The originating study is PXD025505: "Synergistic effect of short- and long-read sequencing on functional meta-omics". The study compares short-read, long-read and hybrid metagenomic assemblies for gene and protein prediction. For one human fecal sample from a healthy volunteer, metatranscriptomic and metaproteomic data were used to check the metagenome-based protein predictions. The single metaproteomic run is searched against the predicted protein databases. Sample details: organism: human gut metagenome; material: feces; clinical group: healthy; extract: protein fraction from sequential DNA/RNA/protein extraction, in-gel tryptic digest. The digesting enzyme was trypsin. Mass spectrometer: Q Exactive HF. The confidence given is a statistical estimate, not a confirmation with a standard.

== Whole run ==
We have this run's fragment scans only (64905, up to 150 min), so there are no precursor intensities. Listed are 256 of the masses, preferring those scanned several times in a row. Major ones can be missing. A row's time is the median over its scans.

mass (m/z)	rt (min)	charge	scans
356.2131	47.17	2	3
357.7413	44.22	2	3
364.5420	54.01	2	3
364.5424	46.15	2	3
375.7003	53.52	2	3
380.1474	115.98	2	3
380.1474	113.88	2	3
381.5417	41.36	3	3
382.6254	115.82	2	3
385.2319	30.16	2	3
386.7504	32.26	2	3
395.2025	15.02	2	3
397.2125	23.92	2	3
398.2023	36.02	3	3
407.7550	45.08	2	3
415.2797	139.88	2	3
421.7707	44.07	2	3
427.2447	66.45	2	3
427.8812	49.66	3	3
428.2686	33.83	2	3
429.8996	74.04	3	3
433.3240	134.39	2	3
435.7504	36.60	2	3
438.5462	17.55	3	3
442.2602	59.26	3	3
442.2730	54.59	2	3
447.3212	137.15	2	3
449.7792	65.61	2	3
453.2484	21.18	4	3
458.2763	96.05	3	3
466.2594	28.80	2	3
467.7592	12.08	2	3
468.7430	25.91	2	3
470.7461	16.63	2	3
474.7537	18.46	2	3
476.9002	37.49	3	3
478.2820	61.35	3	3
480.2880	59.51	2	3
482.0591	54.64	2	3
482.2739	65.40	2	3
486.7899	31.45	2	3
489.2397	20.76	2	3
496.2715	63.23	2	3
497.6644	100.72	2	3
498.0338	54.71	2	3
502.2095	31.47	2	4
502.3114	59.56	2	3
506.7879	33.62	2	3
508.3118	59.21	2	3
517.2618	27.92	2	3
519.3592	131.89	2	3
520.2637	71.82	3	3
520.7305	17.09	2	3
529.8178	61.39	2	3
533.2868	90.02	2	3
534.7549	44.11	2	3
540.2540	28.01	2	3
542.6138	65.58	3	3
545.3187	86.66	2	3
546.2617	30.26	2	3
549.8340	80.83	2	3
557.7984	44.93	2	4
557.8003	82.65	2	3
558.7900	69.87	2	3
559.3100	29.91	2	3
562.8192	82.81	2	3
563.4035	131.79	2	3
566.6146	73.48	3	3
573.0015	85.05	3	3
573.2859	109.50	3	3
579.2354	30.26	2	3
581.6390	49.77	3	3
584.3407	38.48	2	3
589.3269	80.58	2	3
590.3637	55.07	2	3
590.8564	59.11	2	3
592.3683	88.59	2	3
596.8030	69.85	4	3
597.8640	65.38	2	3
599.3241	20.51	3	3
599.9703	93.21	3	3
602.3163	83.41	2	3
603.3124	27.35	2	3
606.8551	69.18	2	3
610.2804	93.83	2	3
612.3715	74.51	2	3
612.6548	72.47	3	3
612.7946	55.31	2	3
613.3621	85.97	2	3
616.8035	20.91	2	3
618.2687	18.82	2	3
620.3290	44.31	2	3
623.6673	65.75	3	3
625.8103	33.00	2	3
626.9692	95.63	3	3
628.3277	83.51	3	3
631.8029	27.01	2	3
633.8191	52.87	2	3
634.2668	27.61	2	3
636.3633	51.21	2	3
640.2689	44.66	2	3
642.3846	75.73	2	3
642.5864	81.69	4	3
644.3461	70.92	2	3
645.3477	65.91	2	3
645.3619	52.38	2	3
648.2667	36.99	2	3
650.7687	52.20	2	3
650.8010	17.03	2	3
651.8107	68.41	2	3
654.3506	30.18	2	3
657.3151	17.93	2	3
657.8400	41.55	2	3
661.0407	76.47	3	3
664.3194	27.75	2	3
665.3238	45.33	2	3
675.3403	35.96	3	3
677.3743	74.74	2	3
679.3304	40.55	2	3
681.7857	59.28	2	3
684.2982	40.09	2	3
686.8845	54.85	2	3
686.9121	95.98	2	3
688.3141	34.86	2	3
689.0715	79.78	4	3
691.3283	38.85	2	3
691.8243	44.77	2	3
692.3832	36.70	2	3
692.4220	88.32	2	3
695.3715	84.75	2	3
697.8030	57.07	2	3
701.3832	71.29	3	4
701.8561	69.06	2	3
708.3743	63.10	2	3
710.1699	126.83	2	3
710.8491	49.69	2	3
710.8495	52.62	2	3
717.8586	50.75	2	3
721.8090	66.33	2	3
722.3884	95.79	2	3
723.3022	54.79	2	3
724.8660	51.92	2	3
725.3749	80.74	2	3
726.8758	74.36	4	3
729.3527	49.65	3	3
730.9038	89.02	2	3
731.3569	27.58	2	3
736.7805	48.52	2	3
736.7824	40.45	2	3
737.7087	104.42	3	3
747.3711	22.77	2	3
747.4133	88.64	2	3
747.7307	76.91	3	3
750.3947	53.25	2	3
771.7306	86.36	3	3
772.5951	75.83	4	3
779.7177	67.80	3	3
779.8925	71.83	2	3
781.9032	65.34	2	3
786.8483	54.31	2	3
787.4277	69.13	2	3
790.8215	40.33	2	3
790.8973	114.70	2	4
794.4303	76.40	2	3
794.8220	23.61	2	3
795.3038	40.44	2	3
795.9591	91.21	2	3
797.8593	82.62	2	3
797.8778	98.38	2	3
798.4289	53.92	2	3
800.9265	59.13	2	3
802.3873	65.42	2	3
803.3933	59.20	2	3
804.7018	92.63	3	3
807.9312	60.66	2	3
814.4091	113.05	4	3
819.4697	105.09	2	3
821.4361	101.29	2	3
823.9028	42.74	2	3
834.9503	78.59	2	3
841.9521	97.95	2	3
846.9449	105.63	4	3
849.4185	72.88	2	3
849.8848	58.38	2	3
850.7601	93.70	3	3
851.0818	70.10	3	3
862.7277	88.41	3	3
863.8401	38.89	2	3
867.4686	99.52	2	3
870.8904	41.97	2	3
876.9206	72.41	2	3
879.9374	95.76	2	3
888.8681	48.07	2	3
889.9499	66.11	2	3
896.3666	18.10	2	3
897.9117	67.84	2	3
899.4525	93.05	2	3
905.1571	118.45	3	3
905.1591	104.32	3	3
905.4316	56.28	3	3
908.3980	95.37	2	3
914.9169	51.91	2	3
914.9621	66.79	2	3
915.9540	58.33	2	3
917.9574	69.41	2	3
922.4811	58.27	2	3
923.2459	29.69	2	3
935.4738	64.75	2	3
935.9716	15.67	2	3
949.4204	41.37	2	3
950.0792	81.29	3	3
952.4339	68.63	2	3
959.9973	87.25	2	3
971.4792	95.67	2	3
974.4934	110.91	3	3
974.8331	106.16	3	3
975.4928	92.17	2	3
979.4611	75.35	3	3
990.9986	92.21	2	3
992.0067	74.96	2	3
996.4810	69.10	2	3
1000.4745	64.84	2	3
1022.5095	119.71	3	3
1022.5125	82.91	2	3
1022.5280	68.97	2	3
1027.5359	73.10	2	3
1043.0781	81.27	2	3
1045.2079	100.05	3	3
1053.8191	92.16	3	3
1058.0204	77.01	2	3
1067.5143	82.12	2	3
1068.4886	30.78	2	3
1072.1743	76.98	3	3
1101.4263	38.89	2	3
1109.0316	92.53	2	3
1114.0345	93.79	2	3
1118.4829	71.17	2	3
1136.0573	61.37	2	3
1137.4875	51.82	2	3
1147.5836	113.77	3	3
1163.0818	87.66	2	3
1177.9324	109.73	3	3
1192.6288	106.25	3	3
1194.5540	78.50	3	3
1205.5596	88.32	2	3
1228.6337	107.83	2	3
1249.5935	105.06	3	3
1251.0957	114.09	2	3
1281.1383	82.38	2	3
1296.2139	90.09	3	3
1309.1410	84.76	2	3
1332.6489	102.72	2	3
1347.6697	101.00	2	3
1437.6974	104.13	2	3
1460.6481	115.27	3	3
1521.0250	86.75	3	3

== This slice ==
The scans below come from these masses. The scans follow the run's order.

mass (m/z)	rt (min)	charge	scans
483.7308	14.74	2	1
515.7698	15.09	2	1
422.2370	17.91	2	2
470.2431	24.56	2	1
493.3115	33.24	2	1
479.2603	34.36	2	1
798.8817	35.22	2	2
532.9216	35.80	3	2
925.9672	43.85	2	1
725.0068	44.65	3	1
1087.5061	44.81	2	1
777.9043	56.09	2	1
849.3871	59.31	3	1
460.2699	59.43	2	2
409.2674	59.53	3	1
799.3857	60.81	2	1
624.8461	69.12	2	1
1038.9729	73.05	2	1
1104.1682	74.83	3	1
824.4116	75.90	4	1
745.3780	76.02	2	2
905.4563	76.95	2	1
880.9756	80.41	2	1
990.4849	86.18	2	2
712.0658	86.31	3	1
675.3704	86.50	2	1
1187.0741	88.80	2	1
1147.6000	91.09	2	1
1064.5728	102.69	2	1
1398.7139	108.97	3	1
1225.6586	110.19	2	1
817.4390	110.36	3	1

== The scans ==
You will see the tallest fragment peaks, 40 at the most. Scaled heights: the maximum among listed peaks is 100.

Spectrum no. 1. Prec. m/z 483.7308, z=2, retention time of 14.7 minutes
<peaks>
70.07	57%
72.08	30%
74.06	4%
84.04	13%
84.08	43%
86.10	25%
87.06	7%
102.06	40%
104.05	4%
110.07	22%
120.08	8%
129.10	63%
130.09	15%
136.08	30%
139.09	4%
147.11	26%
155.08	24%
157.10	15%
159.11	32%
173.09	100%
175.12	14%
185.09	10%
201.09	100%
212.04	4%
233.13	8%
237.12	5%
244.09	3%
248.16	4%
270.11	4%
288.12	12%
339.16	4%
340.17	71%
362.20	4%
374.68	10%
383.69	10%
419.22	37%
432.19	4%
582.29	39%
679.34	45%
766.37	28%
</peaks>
Candidates:
* AESPYGNTK 99%
Fragment ions: {"P immonium": 70.07, "T immonium": 74.06, "E-H2O immonium": 84.04, "K-NH3 immonium": 84.08, "N immonium": 87.06, "E immonium": 102.06, "y1-H2O+": 129.10, "y1-NH3+": 130.09, "Y immonium": 136.08, "y1+": 147.11, "internal-SP-CO": 157.10, "a2+": 173.09, "internal-SP": 185.09, "b2+": 201.09, "y2+": 248.16, "b3-H2O+": 270.11, "b3+": 288.12, "y6++": 340.17, "y3+": 362.20, "y7-H2O++": 374.68, "y7++": 383.69, "y4+": 419.22, "internal-PYGN": 432.19, "y5+": 582.29, "y6+": 679.34, "y7+": 766.37}

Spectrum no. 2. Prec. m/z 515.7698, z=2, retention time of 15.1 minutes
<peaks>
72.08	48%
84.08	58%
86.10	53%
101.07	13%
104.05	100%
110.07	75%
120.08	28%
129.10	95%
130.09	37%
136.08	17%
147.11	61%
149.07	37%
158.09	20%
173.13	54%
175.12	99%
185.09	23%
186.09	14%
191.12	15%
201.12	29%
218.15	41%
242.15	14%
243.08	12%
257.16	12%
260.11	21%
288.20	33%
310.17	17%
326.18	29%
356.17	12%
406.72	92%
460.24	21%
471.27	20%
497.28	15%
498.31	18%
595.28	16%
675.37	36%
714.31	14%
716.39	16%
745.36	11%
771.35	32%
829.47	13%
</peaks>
Candidates:
* FAHGTEAVAK 99%
Fragment ions: {"V immonium": 72.08, "K-NH3 immonium": 84.08, "H immonium": 110.07, "F immonium": 120.08, "y1-H2O+": 129.10, "y1-NH3+": 130.09, "y1+": 147.11, "a2+": 191.12, "y2-NH3+": 201.12, "y2+": 218.15, "internal-AVA": 242.15, "b3+": 356.17, "y8++": 406.72, "y7+": 675.37, "b7+": 714.31}

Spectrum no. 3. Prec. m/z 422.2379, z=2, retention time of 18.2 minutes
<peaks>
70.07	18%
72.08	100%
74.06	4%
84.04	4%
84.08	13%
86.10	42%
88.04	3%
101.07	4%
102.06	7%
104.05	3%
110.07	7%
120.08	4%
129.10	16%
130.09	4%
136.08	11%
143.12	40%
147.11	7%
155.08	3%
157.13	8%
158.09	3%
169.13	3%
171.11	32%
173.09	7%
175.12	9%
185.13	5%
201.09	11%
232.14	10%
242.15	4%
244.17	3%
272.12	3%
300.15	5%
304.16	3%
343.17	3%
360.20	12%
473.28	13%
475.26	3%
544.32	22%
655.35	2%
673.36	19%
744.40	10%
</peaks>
Candidates:
* VAEALQGR 99%
Fragment ions: {"V immonium": 72.08, "E-H2O immonium": 84.04, "L/I immonium": 86.10, "Q immonium": 101.07, "E immonium": 102.06, "a2+": 143.12, "internal-AL-CO": 157.13, "y1-NH3+": 158.09, "b2+": 171.11, "internal-AE-CO": 173.09, "y1+": 175.12, "internal-AL": 185.13, "internal-AE": 201.09, "y2+": 232.14, "internal-LQ": 242.15, "internal-AEA": 272.12, "b3+": 300.15, "y3-NH3+": 343.17, "y3+": 360.20, "y4+": 473.28, "y5+": 544.32, "y6-H2O+": 655.35, "y6+": 673.36, "y7+": 744.40}

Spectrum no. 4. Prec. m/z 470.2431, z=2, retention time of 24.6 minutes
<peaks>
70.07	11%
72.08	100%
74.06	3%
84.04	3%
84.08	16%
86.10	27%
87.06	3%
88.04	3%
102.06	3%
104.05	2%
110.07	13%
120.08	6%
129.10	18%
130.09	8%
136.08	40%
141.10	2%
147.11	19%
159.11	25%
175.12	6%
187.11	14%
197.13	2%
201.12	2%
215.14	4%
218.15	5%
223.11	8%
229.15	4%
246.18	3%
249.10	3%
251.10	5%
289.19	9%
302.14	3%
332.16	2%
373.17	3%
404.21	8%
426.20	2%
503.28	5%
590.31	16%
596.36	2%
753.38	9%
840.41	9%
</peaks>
Candidates:
* VSYSVDAAK 99%
Fragment ions: {"V immonium": 72.08, "K-NH3 immonium": 84.08, "D immonium": 88.04, "y1-H2O+": 129.10, "y1-NH3+": 130.09, "Y immonium": 136.08, "y1+": 147.11, "a2+": 159.11, "b2+": 187.11, "y2-NH3+": 201.12, "y2+": 218.15, "internal-SY-CO": 223.11, "internal-SY": 251.10, "y3+": 289.19, "internal-SVD": 302.14, "b3-H2O+": 332.16, "internal-SVDA": 373.17, "y4+": 404.21, "y5+": 503.28, "y6+": 590.31, "y7+": 753.38, "y8+": 840.41}

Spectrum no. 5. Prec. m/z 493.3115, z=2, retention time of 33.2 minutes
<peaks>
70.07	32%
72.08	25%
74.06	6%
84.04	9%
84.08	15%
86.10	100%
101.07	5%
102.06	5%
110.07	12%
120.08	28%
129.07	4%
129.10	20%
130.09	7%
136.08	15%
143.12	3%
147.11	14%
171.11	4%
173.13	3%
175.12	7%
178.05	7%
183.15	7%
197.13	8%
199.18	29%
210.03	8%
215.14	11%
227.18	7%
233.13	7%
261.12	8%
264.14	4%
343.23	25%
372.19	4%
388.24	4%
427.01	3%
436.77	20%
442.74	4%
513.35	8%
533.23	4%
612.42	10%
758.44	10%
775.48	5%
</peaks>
Candidates:
* IPYVIKPR 98%
Fragment ions: {"P immonium": 70.07, "V immonium": 72.08, "K-NH3 immonium": 84.08, "L/I immonium": 86.10, "Y immonium": 136.08, "y1+": 175.12, "a2+": 183.15, "internal-PY-CO": 233.13, "internal-PY": 261.12, "y6++": 388.24, "y7++": 436.77, "y4+": 513.35, "y5+": 612.42, "y6+": 775.48}

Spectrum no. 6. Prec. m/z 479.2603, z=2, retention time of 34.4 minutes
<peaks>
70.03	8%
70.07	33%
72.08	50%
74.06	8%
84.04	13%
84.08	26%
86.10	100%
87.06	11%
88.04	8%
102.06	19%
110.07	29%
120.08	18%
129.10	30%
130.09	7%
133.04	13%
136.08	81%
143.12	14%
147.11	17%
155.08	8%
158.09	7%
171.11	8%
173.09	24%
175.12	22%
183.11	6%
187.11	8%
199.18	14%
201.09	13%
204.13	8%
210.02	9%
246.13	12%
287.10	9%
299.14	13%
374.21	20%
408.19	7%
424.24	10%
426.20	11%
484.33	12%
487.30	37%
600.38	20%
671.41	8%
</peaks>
Candidates:
* GDNALAQLR 99%
Fragment ions: {"Q-NH3 immonium": 84.04, "L/I immonium": 86.10, "N immonium": 87.06, "D immonium": 88.04, "y1-NH3+": 158.09, "y1+": 175.12, "b3+": 287.10, "y4+": 487.30, "y5+": 600.38, "y6+": 671.41}

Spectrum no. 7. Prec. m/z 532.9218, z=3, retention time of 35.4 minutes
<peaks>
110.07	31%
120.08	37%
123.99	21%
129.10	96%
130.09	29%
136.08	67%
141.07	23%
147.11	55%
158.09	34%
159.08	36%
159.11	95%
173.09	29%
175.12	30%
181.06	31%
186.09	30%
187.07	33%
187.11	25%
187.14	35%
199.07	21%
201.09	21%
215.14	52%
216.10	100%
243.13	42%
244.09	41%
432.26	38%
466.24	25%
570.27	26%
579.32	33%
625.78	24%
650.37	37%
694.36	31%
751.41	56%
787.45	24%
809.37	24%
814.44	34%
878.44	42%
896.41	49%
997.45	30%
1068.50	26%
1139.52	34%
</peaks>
Candidates:
* SQIEAATSDFDREK 99%
Fragment ions: {"F immonium": 120.08, "y1-H2O+": 129.10, "y1-NH3+": 130.09, "y1+": 147.11, "b2-NH3+": 199.07, "b2+": 216.10, "y3+": 432.26, "y10++": 570.27, "y11-H2O++": 625.78, "y5+": 694.36, "y6+": 809.37, "y7+": 896.41, "y8+": 997.45, "y9+": 1068.50, "y10+": 1139.52}

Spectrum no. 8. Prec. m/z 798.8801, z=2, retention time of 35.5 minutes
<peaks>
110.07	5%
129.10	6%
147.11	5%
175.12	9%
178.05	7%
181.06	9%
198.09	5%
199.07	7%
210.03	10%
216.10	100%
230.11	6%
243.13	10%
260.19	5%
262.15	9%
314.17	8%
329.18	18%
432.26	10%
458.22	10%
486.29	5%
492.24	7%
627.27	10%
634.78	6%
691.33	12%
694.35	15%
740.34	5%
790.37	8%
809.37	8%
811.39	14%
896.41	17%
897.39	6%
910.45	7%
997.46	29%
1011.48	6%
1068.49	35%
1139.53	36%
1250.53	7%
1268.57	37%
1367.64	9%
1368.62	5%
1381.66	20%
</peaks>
Same neutral mass as scan 7, at another charge and at about the same time. Shared peaks include scan 7's y1+, y3+, y5+, y6+, y7+, y8+, y9+ and y10+.
Candidates:
* SQIEAATSDFDREK 99%
Fragment ions: {"y1-H2O+": 129.10, "y1+": 147.11, "b2-H2O+": 198.09, "b2-NH3+": 199.07, "b2+": 216.10, "internal-IE": 243.13, "internal-IEA": 314.17, "b3+": 329.18, "y3+": 432.26, "b4+": 458.22, "y12++": 691.33, "y5+": 694.35, "precursor-NH3++": 790.37, "y6+": 809.37, "y7+": 896.41, "y8+": 997.46, "y9+": 1068.49, "y10+": 1139.53, "y11+": 1268.57, "y12+": 1381.66}

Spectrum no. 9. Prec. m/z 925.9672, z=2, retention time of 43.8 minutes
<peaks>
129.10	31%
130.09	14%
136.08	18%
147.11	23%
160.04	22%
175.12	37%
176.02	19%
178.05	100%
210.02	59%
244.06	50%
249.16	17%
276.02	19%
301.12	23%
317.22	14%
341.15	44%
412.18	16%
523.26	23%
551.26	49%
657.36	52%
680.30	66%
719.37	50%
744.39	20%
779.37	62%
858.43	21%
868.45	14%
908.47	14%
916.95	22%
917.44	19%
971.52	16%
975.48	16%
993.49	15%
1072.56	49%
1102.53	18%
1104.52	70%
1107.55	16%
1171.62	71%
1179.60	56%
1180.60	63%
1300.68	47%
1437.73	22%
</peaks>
Candidates:
* DGQLHEVTINSPQDAVK 99%
Fragment ions: {"y1-H2O+": 129.10, "y1-NH3+": 130.09, "y1+": 147.11, "b3+": 301.12, "y3+": 317.22, "internal-PQD": 341.15, "internal-PQDA": 412.18, "a5+": 523.26, "b5+": 551.26, "y6+": 657.36, "b6+": 680.30, "y13++": 719.37, "y7+": 744.39, "b7+": 779.37, "y8+": 858.43, "y16++": 868.45, "precursor-H2O++": 916.95, "precursor-NH3++": 917.44, "y9+": 971.52, "b9-H2O+": 975.48, "b9+": 993.49, "y10+": 1072.56, "b10+": 1107.55, "y11+": 1171.62, "y12+": 1300.68, "y13+": 1437.73}

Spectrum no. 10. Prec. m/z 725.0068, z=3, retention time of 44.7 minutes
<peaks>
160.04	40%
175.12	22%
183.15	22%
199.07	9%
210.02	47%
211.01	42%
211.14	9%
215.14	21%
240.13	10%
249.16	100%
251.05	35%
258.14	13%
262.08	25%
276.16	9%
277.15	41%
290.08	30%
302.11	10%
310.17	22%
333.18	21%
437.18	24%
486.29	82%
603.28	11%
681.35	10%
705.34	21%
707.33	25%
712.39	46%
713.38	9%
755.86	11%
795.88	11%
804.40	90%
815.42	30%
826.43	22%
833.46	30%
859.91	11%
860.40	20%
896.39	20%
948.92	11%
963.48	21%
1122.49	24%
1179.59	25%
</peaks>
Candidates:
* LYC(cam)EPTGNFQHNPEPLEK 99%
Fragment ions: {"internal-PL-CO": 183.15, "internal-PL": 211.14, "a2+": 249.16, "y2-H2O+": 258.14, "internal-C(cam)E-CO": 262.08, "y2+": 276.16, "b2+": 277.15, "internal-C(cam)E": 290.08, "b3+": 437.18, "y4+": 486.29, "y12++": 705.34, "y6+": 712.39, "y13++": 755.86, "y14-NH3++": 795.88, "y14++": 804.40, "y7+": 826.43, "y15-H2O++": 859.91, "y15-NH3++": 860.40, "y16++": 948.92, "y8+": 963.48}

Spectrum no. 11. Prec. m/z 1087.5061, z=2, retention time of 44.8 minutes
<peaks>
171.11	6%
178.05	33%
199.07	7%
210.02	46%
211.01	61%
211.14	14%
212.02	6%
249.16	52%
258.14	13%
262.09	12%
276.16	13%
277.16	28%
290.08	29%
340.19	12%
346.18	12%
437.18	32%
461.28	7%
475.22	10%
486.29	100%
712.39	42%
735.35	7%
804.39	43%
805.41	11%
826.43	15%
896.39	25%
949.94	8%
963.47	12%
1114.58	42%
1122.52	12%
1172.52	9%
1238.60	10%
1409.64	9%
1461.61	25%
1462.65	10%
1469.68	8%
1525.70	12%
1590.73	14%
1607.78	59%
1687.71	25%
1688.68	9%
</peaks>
Candidates:
* LYC(cam)EPTGNFQHNPEPLEK with an M+1 precursor 90%
Fragment ions: {"internal-PL": 211.14, "a2+": 249.16, "y2-H2O+": 258.14, "internal-C(cam)E-CO": 262.09, "y2+": 276.16, "b2+": 277.16, "internal-C(cam)E": 290.08, "internal-EPL": 340.19, "b3+": 437.18, "y4+": 486.29, "y6+": 712.39, "y14++": 804.39, "y7+": 826.43, "y10+": 1238.60, "b12+": 1461.61, "y14-NH3+": 1590.73, "y14+": 1607.78, "b14+": 1687.71}

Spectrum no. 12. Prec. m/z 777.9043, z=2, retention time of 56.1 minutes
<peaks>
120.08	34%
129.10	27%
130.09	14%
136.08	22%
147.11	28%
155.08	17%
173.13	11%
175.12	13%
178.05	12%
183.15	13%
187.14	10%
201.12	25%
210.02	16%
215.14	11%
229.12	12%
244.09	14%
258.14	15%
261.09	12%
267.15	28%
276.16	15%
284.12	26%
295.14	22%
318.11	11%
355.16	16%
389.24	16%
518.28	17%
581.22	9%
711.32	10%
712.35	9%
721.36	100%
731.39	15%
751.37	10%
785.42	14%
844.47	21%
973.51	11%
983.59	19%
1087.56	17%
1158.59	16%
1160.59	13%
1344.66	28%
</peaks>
Candidates:
* IPGEANELNVELEK 99%
Fragment ions: {"y1-H2O+": 129.10, "y1-NH3+": 130.09, "y1+": 147.11, "internal-PG": 155.08, "a2+": 183.15, "internal-VE-CO": 201.12, "internal-VE": 229.12, "internal-NE": 244.09, "y2-H2O+": 258.14, "y2+": 276.16, "internal-PGE": 284.12, "internal-PGEA": 355.16, "y3+": 389.24, "y4+": 518.28, "b7+": 711.32, "y13-H2O++": 712.35, "y13++": 721.36, "y6+": 731.39, "y7+": 844.47, "y8+": 973.51, "y9+": 1087.56, "y10+": 1158.59, "y12+": 1344.66}

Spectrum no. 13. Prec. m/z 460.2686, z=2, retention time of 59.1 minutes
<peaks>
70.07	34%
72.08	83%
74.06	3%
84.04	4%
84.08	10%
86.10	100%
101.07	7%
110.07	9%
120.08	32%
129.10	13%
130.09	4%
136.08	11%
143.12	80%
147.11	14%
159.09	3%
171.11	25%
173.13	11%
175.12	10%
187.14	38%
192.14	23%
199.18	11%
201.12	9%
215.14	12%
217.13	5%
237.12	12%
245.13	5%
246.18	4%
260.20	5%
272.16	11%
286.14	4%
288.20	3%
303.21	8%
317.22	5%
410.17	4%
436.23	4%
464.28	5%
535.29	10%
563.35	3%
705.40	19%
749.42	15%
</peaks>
Candidates:
* AVADVFGLK 90%
Fragment ions: {"V immonium": 72.08, "K-NH3 immonium": 84.08, "L/I immonium": 86.10, "F immonium": 120.08, "y1-H2O+": 129.10, "y1-NH3+": 130.09, "a2+": 143.12, "y1+": 147.11, "b2+": 171.11, "y2+": 260.20, "internal-VAD": 286.14, "y3+": 317.22, "y4+": 464.28, "y5+": 563.35, "y7+": 749.42}

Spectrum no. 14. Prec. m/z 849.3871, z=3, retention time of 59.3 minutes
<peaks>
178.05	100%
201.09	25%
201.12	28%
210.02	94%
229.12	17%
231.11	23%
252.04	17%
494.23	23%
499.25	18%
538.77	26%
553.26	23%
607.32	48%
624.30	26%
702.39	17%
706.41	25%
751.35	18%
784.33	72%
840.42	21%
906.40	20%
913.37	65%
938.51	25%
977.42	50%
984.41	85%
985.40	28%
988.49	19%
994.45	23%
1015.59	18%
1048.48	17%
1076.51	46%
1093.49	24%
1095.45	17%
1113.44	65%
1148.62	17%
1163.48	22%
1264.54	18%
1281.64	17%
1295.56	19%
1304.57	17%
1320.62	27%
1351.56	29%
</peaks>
Candidates:
* E(me)NVHILNGNAEDLEAEC(cam)ANYEK 35%
* something else 65%
Fragment ions: {"b4+": 494.23, "b10++": 538.77, "y4+": 553.26, "b5+": 607.32, "y5+": 624.30, "b6-H2O+": 702.39, "y6+": 784.33, "y7+": 913.37, "y8+": 984.41, "b9-NH3+": 988.49, "y9-H2O+": 1095.45, "y9+": 1113.44, "b12+": 1320.62}

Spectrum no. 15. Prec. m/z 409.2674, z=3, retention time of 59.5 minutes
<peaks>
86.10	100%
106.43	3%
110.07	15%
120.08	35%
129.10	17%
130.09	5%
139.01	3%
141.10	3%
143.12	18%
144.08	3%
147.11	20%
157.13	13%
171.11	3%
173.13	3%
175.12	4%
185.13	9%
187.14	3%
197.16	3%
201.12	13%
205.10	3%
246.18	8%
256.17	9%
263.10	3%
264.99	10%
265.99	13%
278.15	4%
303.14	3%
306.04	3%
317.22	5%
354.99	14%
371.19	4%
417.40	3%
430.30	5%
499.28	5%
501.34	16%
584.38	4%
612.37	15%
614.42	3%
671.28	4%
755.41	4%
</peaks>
Candidates:
* KIAEGLIALAVK 99%
Fragment ions: {"L/I immonium": 86.10, "y1-H2O+": 129.10, "y1-NH3+": 130.09, "internal-GL-CO": 143.12, "y1+": 147.11, "internal-IA-CO": 157.13, "internal-GL": 171.11, "internal-IA": 185.13, "y2+": 246.18, "internal-ALA": 256.17, "y3+": 317.22, "internal-IAEG": 371.19, "y4+": 430.30, "b5+": 499.28, "y5+": 501.34, "a6+": 584.38, "b6+": 612.37, "y6+": 614.42}

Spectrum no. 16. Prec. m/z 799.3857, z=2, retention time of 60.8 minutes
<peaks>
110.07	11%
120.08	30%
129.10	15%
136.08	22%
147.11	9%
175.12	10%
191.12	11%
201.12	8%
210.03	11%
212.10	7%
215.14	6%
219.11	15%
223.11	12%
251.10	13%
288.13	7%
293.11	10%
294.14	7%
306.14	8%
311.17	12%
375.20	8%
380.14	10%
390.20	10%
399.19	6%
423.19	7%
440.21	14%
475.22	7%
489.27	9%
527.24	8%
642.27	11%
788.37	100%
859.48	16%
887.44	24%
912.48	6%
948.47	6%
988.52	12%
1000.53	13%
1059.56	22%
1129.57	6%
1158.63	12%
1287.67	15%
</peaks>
Candidates:
* FASYELVPSDVQDK 90%
Fragment ions: {"F immonium": 120.08, "y1-H2O+": 129.10, "Y immonium": 136.08, "y1+": 147.11, "a2+": 191.12, "b2+": 219.11, "internal-SY-CO": 223.11, "internal-SY": 251.10, "b3-H2O+": 288.13, "internal-YE": 293.11, "b3+": 306.14, "internal-SYE": 380.14, "y3+": 390.20, "internal-VPSD": 399.19, "y4+": 489.27, "internal-PSDVQ": 527.24, "internal-PSDVQD": 642.27, "y7+": 788.37, "y8+": 887.44, "y9+": 1000.53, "y10+": 1129.57}

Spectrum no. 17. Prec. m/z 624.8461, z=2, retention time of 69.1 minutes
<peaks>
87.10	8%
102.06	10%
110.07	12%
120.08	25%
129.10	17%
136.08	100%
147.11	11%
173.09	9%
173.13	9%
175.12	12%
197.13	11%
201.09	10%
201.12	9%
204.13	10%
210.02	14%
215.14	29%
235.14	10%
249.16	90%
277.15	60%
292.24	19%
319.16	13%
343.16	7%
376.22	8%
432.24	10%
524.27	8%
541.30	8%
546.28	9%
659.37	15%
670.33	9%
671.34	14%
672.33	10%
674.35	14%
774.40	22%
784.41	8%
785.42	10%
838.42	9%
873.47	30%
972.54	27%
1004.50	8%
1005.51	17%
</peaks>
Candidates:
* IYVVDLNIDGK 99%
Fragment ions: {"y1-H2O+": 129.10, "Y immonium": 136.08, "y1+": 147.11, "y2+": 204.13, "a2+": 249.16, "b2+": 277.15, "y3+": 319.16, "internal-DLN": 343.16, "b3+": 376.22, "y4+": 432.24, "y5+": 546.28, "y6+": 659.37, "y7+": 774.40, "y8+": 873.47, "y9+": 972.54}

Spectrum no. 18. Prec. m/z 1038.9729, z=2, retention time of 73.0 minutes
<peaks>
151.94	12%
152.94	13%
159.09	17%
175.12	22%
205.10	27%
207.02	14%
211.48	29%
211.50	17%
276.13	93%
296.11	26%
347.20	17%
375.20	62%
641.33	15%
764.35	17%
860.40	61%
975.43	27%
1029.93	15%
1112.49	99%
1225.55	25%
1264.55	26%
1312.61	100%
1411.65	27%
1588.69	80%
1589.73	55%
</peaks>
Candidates:
* C(cam)YGGNLVSIHDFNFNYR with an M+1 precursor 90%
Fragment ions: {"y1+": 175.12, "a2+": 296.11, "b7+": 764.35, "y6+": 860.40, "y7+": 975.43, "y8+": 1112.49, "y10+": 1312.61, "y11+": 1411.65}

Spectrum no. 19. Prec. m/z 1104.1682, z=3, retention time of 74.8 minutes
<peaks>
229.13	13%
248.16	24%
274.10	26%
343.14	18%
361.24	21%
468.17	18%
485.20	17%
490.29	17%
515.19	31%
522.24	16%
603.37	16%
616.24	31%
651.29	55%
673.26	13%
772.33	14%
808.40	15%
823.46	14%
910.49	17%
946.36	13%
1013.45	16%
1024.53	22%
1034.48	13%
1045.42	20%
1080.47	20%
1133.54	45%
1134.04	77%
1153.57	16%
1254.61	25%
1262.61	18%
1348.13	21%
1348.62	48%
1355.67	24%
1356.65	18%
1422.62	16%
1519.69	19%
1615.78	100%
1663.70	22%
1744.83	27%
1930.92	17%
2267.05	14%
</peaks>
Candidates:
* TGDPNMGDSAVPTHWEPYTTENSGYLEITK 99%
Fragment ions: {"y2+": 248.16, "b3+": 274.10, "internal-PNM": 343.14, "y3+": 361.24, "b5-NH3+": 468.17, "b5+": 485.20, "y4+": 490.29, "internal-PNMGD": 515.19, "internal-PTHW": 522.24, "y5+": 603.37, "b6+": 616.24, "internal-PTHWE": 651.29, "b7+": 673.26, "y14++": 808.40, "y7+": 823.46, "y8+": 910.49, "b10+": 946.36, "y9+": 1024.53, "y17++": 1034.48, "b11+": 1045.42, "y19++": 1133.54, "y19++ 13C": 1134.04, "y10+": 1153.57, "y11+": 1254.61, "y24++": 1348.13, "y24++ 13C": 1348.62, "y12+": 1355.67, "y14+": 1615.78, "y15+": 1744.83, "y16+": 1930.92}

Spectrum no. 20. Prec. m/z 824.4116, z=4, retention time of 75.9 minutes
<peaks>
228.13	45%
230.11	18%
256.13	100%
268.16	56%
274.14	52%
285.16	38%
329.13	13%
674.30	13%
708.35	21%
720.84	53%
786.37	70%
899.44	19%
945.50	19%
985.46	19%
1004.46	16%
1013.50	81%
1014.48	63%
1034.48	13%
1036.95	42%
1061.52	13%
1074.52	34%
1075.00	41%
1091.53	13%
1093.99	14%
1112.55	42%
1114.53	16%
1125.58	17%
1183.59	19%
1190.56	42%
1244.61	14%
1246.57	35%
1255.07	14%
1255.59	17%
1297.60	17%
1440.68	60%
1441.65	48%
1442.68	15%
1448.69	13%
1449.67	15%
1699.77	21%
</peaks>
Candidates:
* TTAIGLNIETMPTHIAGMPC(cam)AVNINC(cam)HVTR with an M+2 precursor 85%
* something else 15%
Fragment ions: {"internal-LN": 228.13, "b3-H2O+": 256.13, "b3+": 274.14, "internal-GLN": 285.16, "internal-PC(cam)A": 329.13, "y12++": 720.84, "y6+": 786.37, "y7+": 899.44, "y8+": 1013.50, "y19++": 1074.52, "y9+": 1112.55, "y10+": 1183.59, "y21++": 1190.56, "y22-NH3++": 1246.57, "y22++": 1255.07, "y12+": 1440.68, "y15+": 1699.77}

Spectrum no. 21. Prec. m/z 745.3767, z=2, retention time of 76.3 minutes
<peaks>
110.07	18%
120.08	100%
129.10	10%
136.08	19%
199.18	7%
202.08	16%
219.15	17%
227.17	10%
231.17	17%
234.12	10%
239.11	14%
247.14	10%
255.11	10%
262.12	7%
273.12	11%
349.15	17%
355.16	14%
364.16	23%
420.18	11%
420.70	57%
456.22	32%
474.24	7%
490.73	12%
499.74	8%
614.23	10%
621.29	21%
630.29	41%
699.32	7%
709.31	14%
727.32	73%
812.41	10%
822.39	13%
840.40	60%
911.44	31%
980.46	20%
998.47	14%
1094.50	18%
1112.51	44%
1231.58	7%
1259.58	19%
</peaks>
Candidates:
* HTC(cam)GGTLIASNFVL 99%
Fragment ions: {"H immonium": 110.07, "F immonium": 120.08, "internal-LI-CO": 199.18, "internal-SN": 202.08, "internal-FV-CO": 219.15, "internal-LI": 227.17, "y2+": 231.17, "internal-NF-CO": 234.12, "b2+": 239.11, "internal-FV": 247.14, "internal-ASN-H2O": 255.11, "internal-NF": 262.12, "internal-ASN": 273.12, "internal-SNF": 349.15, "b7-H2O++": 355.16, "b7++": 364.16, "internal-ASNF": 420.18, "b8++": 420.70, "b9++": 456.22, "b10-H2O++": 490.73, "b10++": 499.74, "b6+": 614.23, "b12-H2O++": 621.29, "b12++": 630.29, "a7+": 699.32, "b7-H2O+": 709.31, "b7+": 727.32, "a8+": 812.41, "b8-H2O+": 822.39, "b8+": 840.40, "b9+": 911.44, "b10-H2O+": 980.46, "b10+": 998.47, "b11-H2O+": 1094.50, "b11+": 1112.51, "a12+": 1231.58, "b12+": 1259.58}

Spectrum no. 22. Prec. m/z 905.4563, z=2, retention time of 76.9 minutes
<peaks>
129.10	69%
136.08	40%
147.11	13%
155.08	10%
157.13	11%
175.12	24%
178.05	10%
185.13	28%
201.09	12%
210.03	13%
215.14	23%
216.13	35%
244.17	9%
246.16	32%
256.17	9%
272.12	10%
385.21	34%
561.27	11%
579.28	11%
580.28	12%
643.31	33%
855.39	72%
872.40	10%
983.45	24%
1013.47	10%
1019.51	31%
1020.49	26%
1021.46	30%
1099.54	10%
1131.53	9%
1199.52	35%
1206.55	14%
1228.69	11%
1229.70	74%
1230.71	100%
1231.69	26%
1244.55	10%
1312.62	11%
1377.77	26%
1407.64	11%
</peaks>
Candidates:
* LAAEIIDAFNEQGGAYK 90%
Fragment ions: {"y1-H2O+": 129.10, "Y immonium": 136.08, "y1+": 147.11, "a2+": 157.13, "b2+": 185.13, "b3+": 256.17, "b4+": 385.21, "y9+": 1013.47, "y11+": 1199.52, "y12+": 1312.62}

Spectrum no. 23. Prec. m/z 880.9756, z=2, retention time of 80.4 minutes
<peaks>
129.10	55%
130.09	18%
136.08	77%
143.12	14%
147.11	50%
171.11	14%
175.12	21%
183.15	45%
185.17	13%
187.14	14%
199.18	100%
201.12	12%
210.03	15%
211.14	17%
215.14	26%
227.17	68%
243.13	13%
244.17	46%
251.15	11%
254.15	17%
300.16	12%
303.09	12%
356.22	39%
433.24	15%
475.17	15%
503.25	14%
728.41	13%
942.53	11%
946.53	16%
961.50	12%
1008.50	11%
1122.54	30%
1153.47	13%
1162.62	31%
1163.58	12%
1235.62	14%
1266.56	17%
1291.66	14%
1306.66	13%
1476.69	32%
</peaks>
Candidates:
* IIEVAINEMTTITGQK 99%
Fragment ions: {"y1-H2O+": 129.10, "y1-NH3+": 130.09, "y1+": 147.11, "a2+": 199.18, "b2+": 227.17, "b3+": 356.22, "y4+": 433.24, "y9+": 1008.50, "y10+": 1122.54, "y11+": 1235.62, "y12+": 1306.66}

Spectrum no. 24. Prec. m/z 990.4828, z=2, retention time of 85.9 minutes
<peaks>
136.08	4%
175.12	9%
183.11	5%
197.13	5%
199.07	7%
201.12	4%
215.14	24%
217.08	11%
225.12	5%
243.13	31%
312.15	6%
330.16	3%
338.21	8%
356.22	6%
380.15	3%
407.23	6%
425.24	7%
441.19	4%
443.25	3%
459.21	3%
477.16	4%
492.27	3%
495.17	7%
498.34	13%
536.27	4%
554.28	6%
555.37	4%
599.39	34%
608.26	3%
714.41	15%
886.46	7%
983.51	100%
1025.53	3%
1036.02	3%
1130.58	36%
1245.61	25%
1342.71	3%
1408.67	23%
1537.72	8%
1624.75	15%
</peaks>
Candidates:
* ELLSEYDFPGDDTPIIR 99%
Fragment ions: {"Y immonium": 136.08, "y1+": 175.12, "internal-LS-H2O": 183.11, "internal-SE-H2O": 199.07, "internal-LS": 201.12, "a2+": 215.14, "internal-SE": 217.08, "b2-H2O+": 225.12, "b2+": 243.13, "internal-LSE-H2O": 312.15, "internal-LSE": 330.16, "b3-H2O+": 338.21, "b3+": 356.22, "internal-SEY": 380.15, "b4-H2O+": 425.24, "b4+": 443.25, "internal-SEYD": 495.17, "y4+": 498.34, "b5-H2O+": 554.28, "y5+": 599.39, "y6+": 714.41, "y8+": 886.46, "y9+": 983.51, "y10+": 1130.58, "y11+": 1245.61, "y12+": 1408.67, "y13+": 1537.72, "y14+": 1624.75}

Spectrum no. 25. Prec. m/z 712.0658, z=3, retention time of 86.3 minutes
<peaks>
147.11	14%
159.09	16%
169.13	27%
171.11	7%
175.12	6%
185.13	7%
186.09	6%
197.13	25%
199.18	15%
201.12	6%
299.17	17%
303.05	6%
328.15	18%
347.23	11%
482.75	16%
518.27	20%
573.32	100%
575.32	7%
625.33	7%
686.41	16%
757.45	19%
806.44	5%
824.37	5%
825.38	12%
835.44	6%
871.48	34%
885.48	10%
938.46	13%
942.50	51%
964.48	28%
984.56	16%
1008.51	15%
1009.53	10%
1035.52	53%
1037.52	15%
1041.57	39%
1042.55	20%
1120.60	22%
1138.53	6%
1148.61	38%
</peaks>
Candidates: none found

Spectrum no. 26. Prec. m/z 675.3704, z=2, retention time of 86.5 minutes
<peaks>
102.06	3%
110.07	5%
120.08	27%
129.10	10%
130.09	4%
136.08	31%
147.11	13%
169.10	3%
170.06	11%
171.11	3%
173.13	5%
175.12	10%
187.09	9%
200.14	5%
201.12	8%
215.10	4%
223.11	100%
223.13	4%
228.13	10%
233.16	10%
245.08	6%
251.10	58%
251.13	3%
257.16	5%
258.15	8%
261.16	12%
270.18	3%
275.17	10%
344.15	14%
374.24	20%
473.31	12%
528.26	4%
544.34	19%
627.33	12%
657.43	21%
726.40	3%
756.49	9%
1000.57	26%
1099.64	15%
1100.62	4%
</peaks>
Candidates:
* SYVDEVLAVVQK 99%
Fragment ions: {"E immonium": 102.06, "y1-H2O+": 129.10, "y1-NH3+": 130.09, "Y immonium": 136.08, "y1+": 147.11, "internal-AV": 171.11, "internal-VQ-CO": 200.14, "internal-VD": 215.10, "a2+": 223.11, "internal-VQ": 228.13, "internal-DE": 245.08, "b2+": 251.10, "y2-H2O+": 257.16, "y2-NH3+": 258.15, "y2+": 275.17, "internal-VDE": 344.15, "y3+": 374.24, "y4+": 473.31, "y5+": 544.34, "y6+": 657.43, "y7+": 756.49, "y9+": 1000.57, "y10+": 1099.64}

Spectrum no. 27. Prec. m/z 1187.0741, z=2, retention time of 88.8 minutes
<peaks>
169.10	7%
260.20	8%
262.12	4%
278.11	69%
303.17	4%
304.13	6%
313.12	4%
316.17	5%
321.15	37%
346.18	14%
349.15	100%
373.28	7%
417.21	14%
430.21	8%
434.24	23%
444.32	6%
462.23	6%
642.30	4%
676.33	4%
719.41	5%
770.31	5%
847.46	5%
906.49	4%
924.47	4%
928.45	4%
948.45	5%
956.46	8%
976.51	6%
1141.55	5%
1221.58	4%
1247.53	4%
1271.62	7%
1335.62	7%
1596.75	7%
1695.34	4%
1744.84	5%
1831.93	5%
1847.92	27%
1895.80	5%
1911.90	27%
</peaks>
Candidates:
* GGYAIPAFNFNNMEQM(ox)QAIIK 99%
Fragment ions: {"internal-PA": 169.10, "y2+": 260.20, "b3+": 278.11, "a4+": 321.15, "b4+": 349.15, "y3+": 373.28, "internal-PAFN": 430.21, "a5+": 434.24, "y4+": 444.32, "b5+": 462.23, "y6+": 719.41, "y7+": 847.46, "y16++": 956.46, "y8+": 976.51, "y10+": 1221.58, "y11+": 1335.62, "y13+": 1596.75, "y16+": 1911.90}

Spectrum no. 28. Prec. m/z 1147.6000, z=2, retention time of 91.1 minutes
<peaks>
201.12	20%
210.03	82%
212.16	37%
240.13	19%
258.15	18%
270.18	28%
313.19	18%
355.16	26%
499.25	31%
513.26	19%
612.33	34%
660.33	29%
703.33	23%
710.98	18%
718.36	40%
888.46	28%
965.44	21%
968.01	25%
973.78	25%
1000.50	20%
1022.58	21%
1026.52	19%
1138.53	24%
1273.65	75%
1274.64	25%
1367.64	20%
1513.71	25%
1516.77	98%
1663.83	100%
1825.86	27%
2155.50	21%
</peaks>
Candidates:
* VSATGTIFGSVSNIQIAEELEK with an M+1 precursor 90%
Fragment ions: {"b3-H2O+": 240.13, "b3+": 258.15, "b6-H2O+": 499.25, "b7-H2O+": 612.33, "y6+": 718.36, "y18++": 968.01, "y11+": 1273.65, "y14+": 1516.77, "y15+": 1663.83}

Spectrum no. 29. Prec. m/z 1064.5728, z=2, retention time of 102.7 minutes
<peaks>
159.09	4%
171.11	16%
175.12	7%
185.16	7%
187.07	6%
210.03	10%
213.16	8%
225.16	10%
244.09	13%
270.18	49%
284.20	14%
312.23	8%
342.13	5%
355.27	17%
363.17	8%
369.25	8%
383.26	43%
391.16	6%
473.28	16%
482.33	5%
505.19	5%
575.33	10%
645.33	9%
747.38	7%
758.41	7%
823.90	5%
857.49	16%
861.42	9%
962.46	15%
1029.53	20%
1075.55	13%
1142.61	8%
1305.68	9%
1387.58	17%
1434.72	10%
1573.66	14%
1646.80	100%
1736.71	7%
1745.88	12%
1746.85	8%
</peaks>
Candidates:
* VAVIVPDEYLGDVIGDLNAR 99%
Fragment ions: {"b2+": 171.11, "y1+": 175.12, "internal-VI-CO": 185.16, "internal-VI": 213.16, "b3+": 270.18, "internal-AVI": 284.20, "internal-VIV": 312.23, "internal-PDE": 342.13, "a4+": 355.27, "b4+": 383.26, "y4+": 473.28, "b5+": 482.33, "internal-PDEY": 505.19, "y6+": 645.33, "y7+": 758.41, "y15++": 823.90, "y8+": 857.49, "y10+": 1029.53, "y11+": 1142.61, "y12+": 1305.68, "y13+": 1434.72, "y15+": 1646.80, "y16+": 1745.88}

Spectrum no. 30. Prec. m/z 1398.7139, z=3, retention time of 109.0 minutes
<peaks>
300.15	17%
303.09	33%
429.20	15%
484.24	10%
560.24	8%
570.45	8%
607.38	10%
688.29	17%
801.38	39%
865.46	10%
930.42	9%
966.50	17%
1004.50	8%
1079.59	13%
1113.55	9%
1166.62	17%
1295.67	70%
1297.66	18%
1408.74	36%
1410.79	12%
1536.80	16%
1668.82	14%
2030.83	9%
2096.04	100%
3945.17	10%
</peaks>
Candidates: no confident match

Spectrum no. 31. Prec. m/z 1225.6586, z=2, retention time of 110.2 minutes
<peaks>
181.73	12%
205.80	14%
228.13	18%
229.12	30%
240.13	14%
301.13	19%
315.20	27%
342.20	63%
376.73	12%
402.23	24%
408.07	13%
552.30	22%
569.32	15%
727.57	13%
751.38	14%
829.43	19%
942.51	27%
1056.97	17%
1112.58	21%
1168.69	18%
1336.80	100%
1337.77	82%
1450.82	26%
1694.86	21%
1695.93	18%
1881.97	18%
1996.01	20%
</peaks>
Candidates:
* IDIINWDENPAILIENALSPAK with an M+1 precursor 90%
Fragment ions: {"internal-IN": 228.13, "b2+": 229.12, "internal-NW": 301.13, "y3+": 315.20, "b3+": 342.20, "y4+": 402.23, "b5-NH3+": 552.30, "b5+": 569.32, "y8+": 829.43, "y9+": 942.51, "y11+": 1168.69, "y13+": 1336.80, "y14+": 1450.82}

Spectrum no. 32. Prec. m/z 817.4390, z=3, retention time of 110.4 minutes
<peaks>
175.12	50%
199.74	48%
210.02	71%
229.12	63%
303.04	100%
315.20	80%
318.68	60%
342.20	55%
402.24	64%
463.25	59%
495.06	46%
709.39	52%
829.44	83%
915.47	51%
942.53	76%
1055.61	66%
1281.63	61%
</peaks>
Candidates:
* IDIINWDENPAILIENALSPAK with an M+1 precursor 85%
* something else 15%
Fragment ions: {"b2+": 229.12, "y3+": 315.20, "b3+": 342.20, "y4+": 402.24, "y9-NH3++": 463.25, "y8+": 829.44, "y9+": 942.53, "y10+": 1055.61, "b11+": 1281.63}

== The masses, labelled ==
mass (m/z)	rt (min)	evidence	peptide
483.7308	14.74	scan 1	AESPYGNTK
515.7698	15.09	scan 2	FAHGTEAVAK
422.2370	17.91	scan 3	VAEALQGR
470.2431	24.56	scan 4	VSYSVDAAK
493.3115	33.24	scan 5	IPYVIKPR
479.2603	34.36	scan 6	GDNALAQLR
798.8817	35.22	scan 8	SQIEAATSDFDREK
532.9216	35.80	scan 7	SQIEAATSDFDREK
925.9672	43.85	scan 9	DGQLHEVTINSPQDAVK
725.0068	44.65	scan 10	LYC(cam)EPTGNFQHNPEPLEK
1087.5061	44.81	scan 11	LYC(cam)EPTGNFQHNPEPLEK with an M+1 precursor
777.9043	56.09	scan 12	IPGEANELNVELEK
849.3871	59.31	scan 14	E(me)NVHILNGNAEDLEAEC(cam)ANYEK (only a guess)
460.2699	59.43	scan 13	AVADVFGLK
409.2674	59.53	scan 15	KIAEGLIALAVK
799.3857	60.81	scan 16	FASYELVPSDVQDK
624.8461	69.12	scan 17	IYVVDLNIDGK
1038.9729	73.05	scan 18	C(cam)YGGNLVSIHDFNFNYR with an M+1 precursor
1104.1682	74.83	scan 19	TGDPNMGDSAVPTHWEPYTTENSGYLEITK
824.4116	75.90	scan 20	TTAIGLNIETMPTHIAGMPC(cam)AVNINC(cam)HVTR with an M+2 precursor
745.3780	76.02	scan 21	HTC(cam)GGTLIASNFVL
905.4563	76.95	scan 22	LAAEIIDAFNEQGGAYK
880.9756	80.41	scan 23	IIEVAINEMTTITGQK
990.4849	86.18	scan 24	ELLSEYDFPGDDTPIIR
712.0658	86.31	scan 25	no label
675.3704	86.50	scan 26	SYVDEVLAVVQK
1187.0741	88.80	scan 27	GGYAIPAFNFNNMEQM(ox)QAIIK
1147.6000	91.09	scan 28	VSATGTIFGSVSNIQIAEELEK with an M+1 precursor
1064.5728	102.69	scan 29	VAVIVPDEYLGDVIGDLNAR
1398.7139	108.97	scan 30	no label
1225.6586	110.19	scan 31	IDIINWDENPAILIENALSPAK with an M+1 precursor
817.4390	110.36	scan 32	IDIINWDENPAILIENALSPAK with an M+1 precursor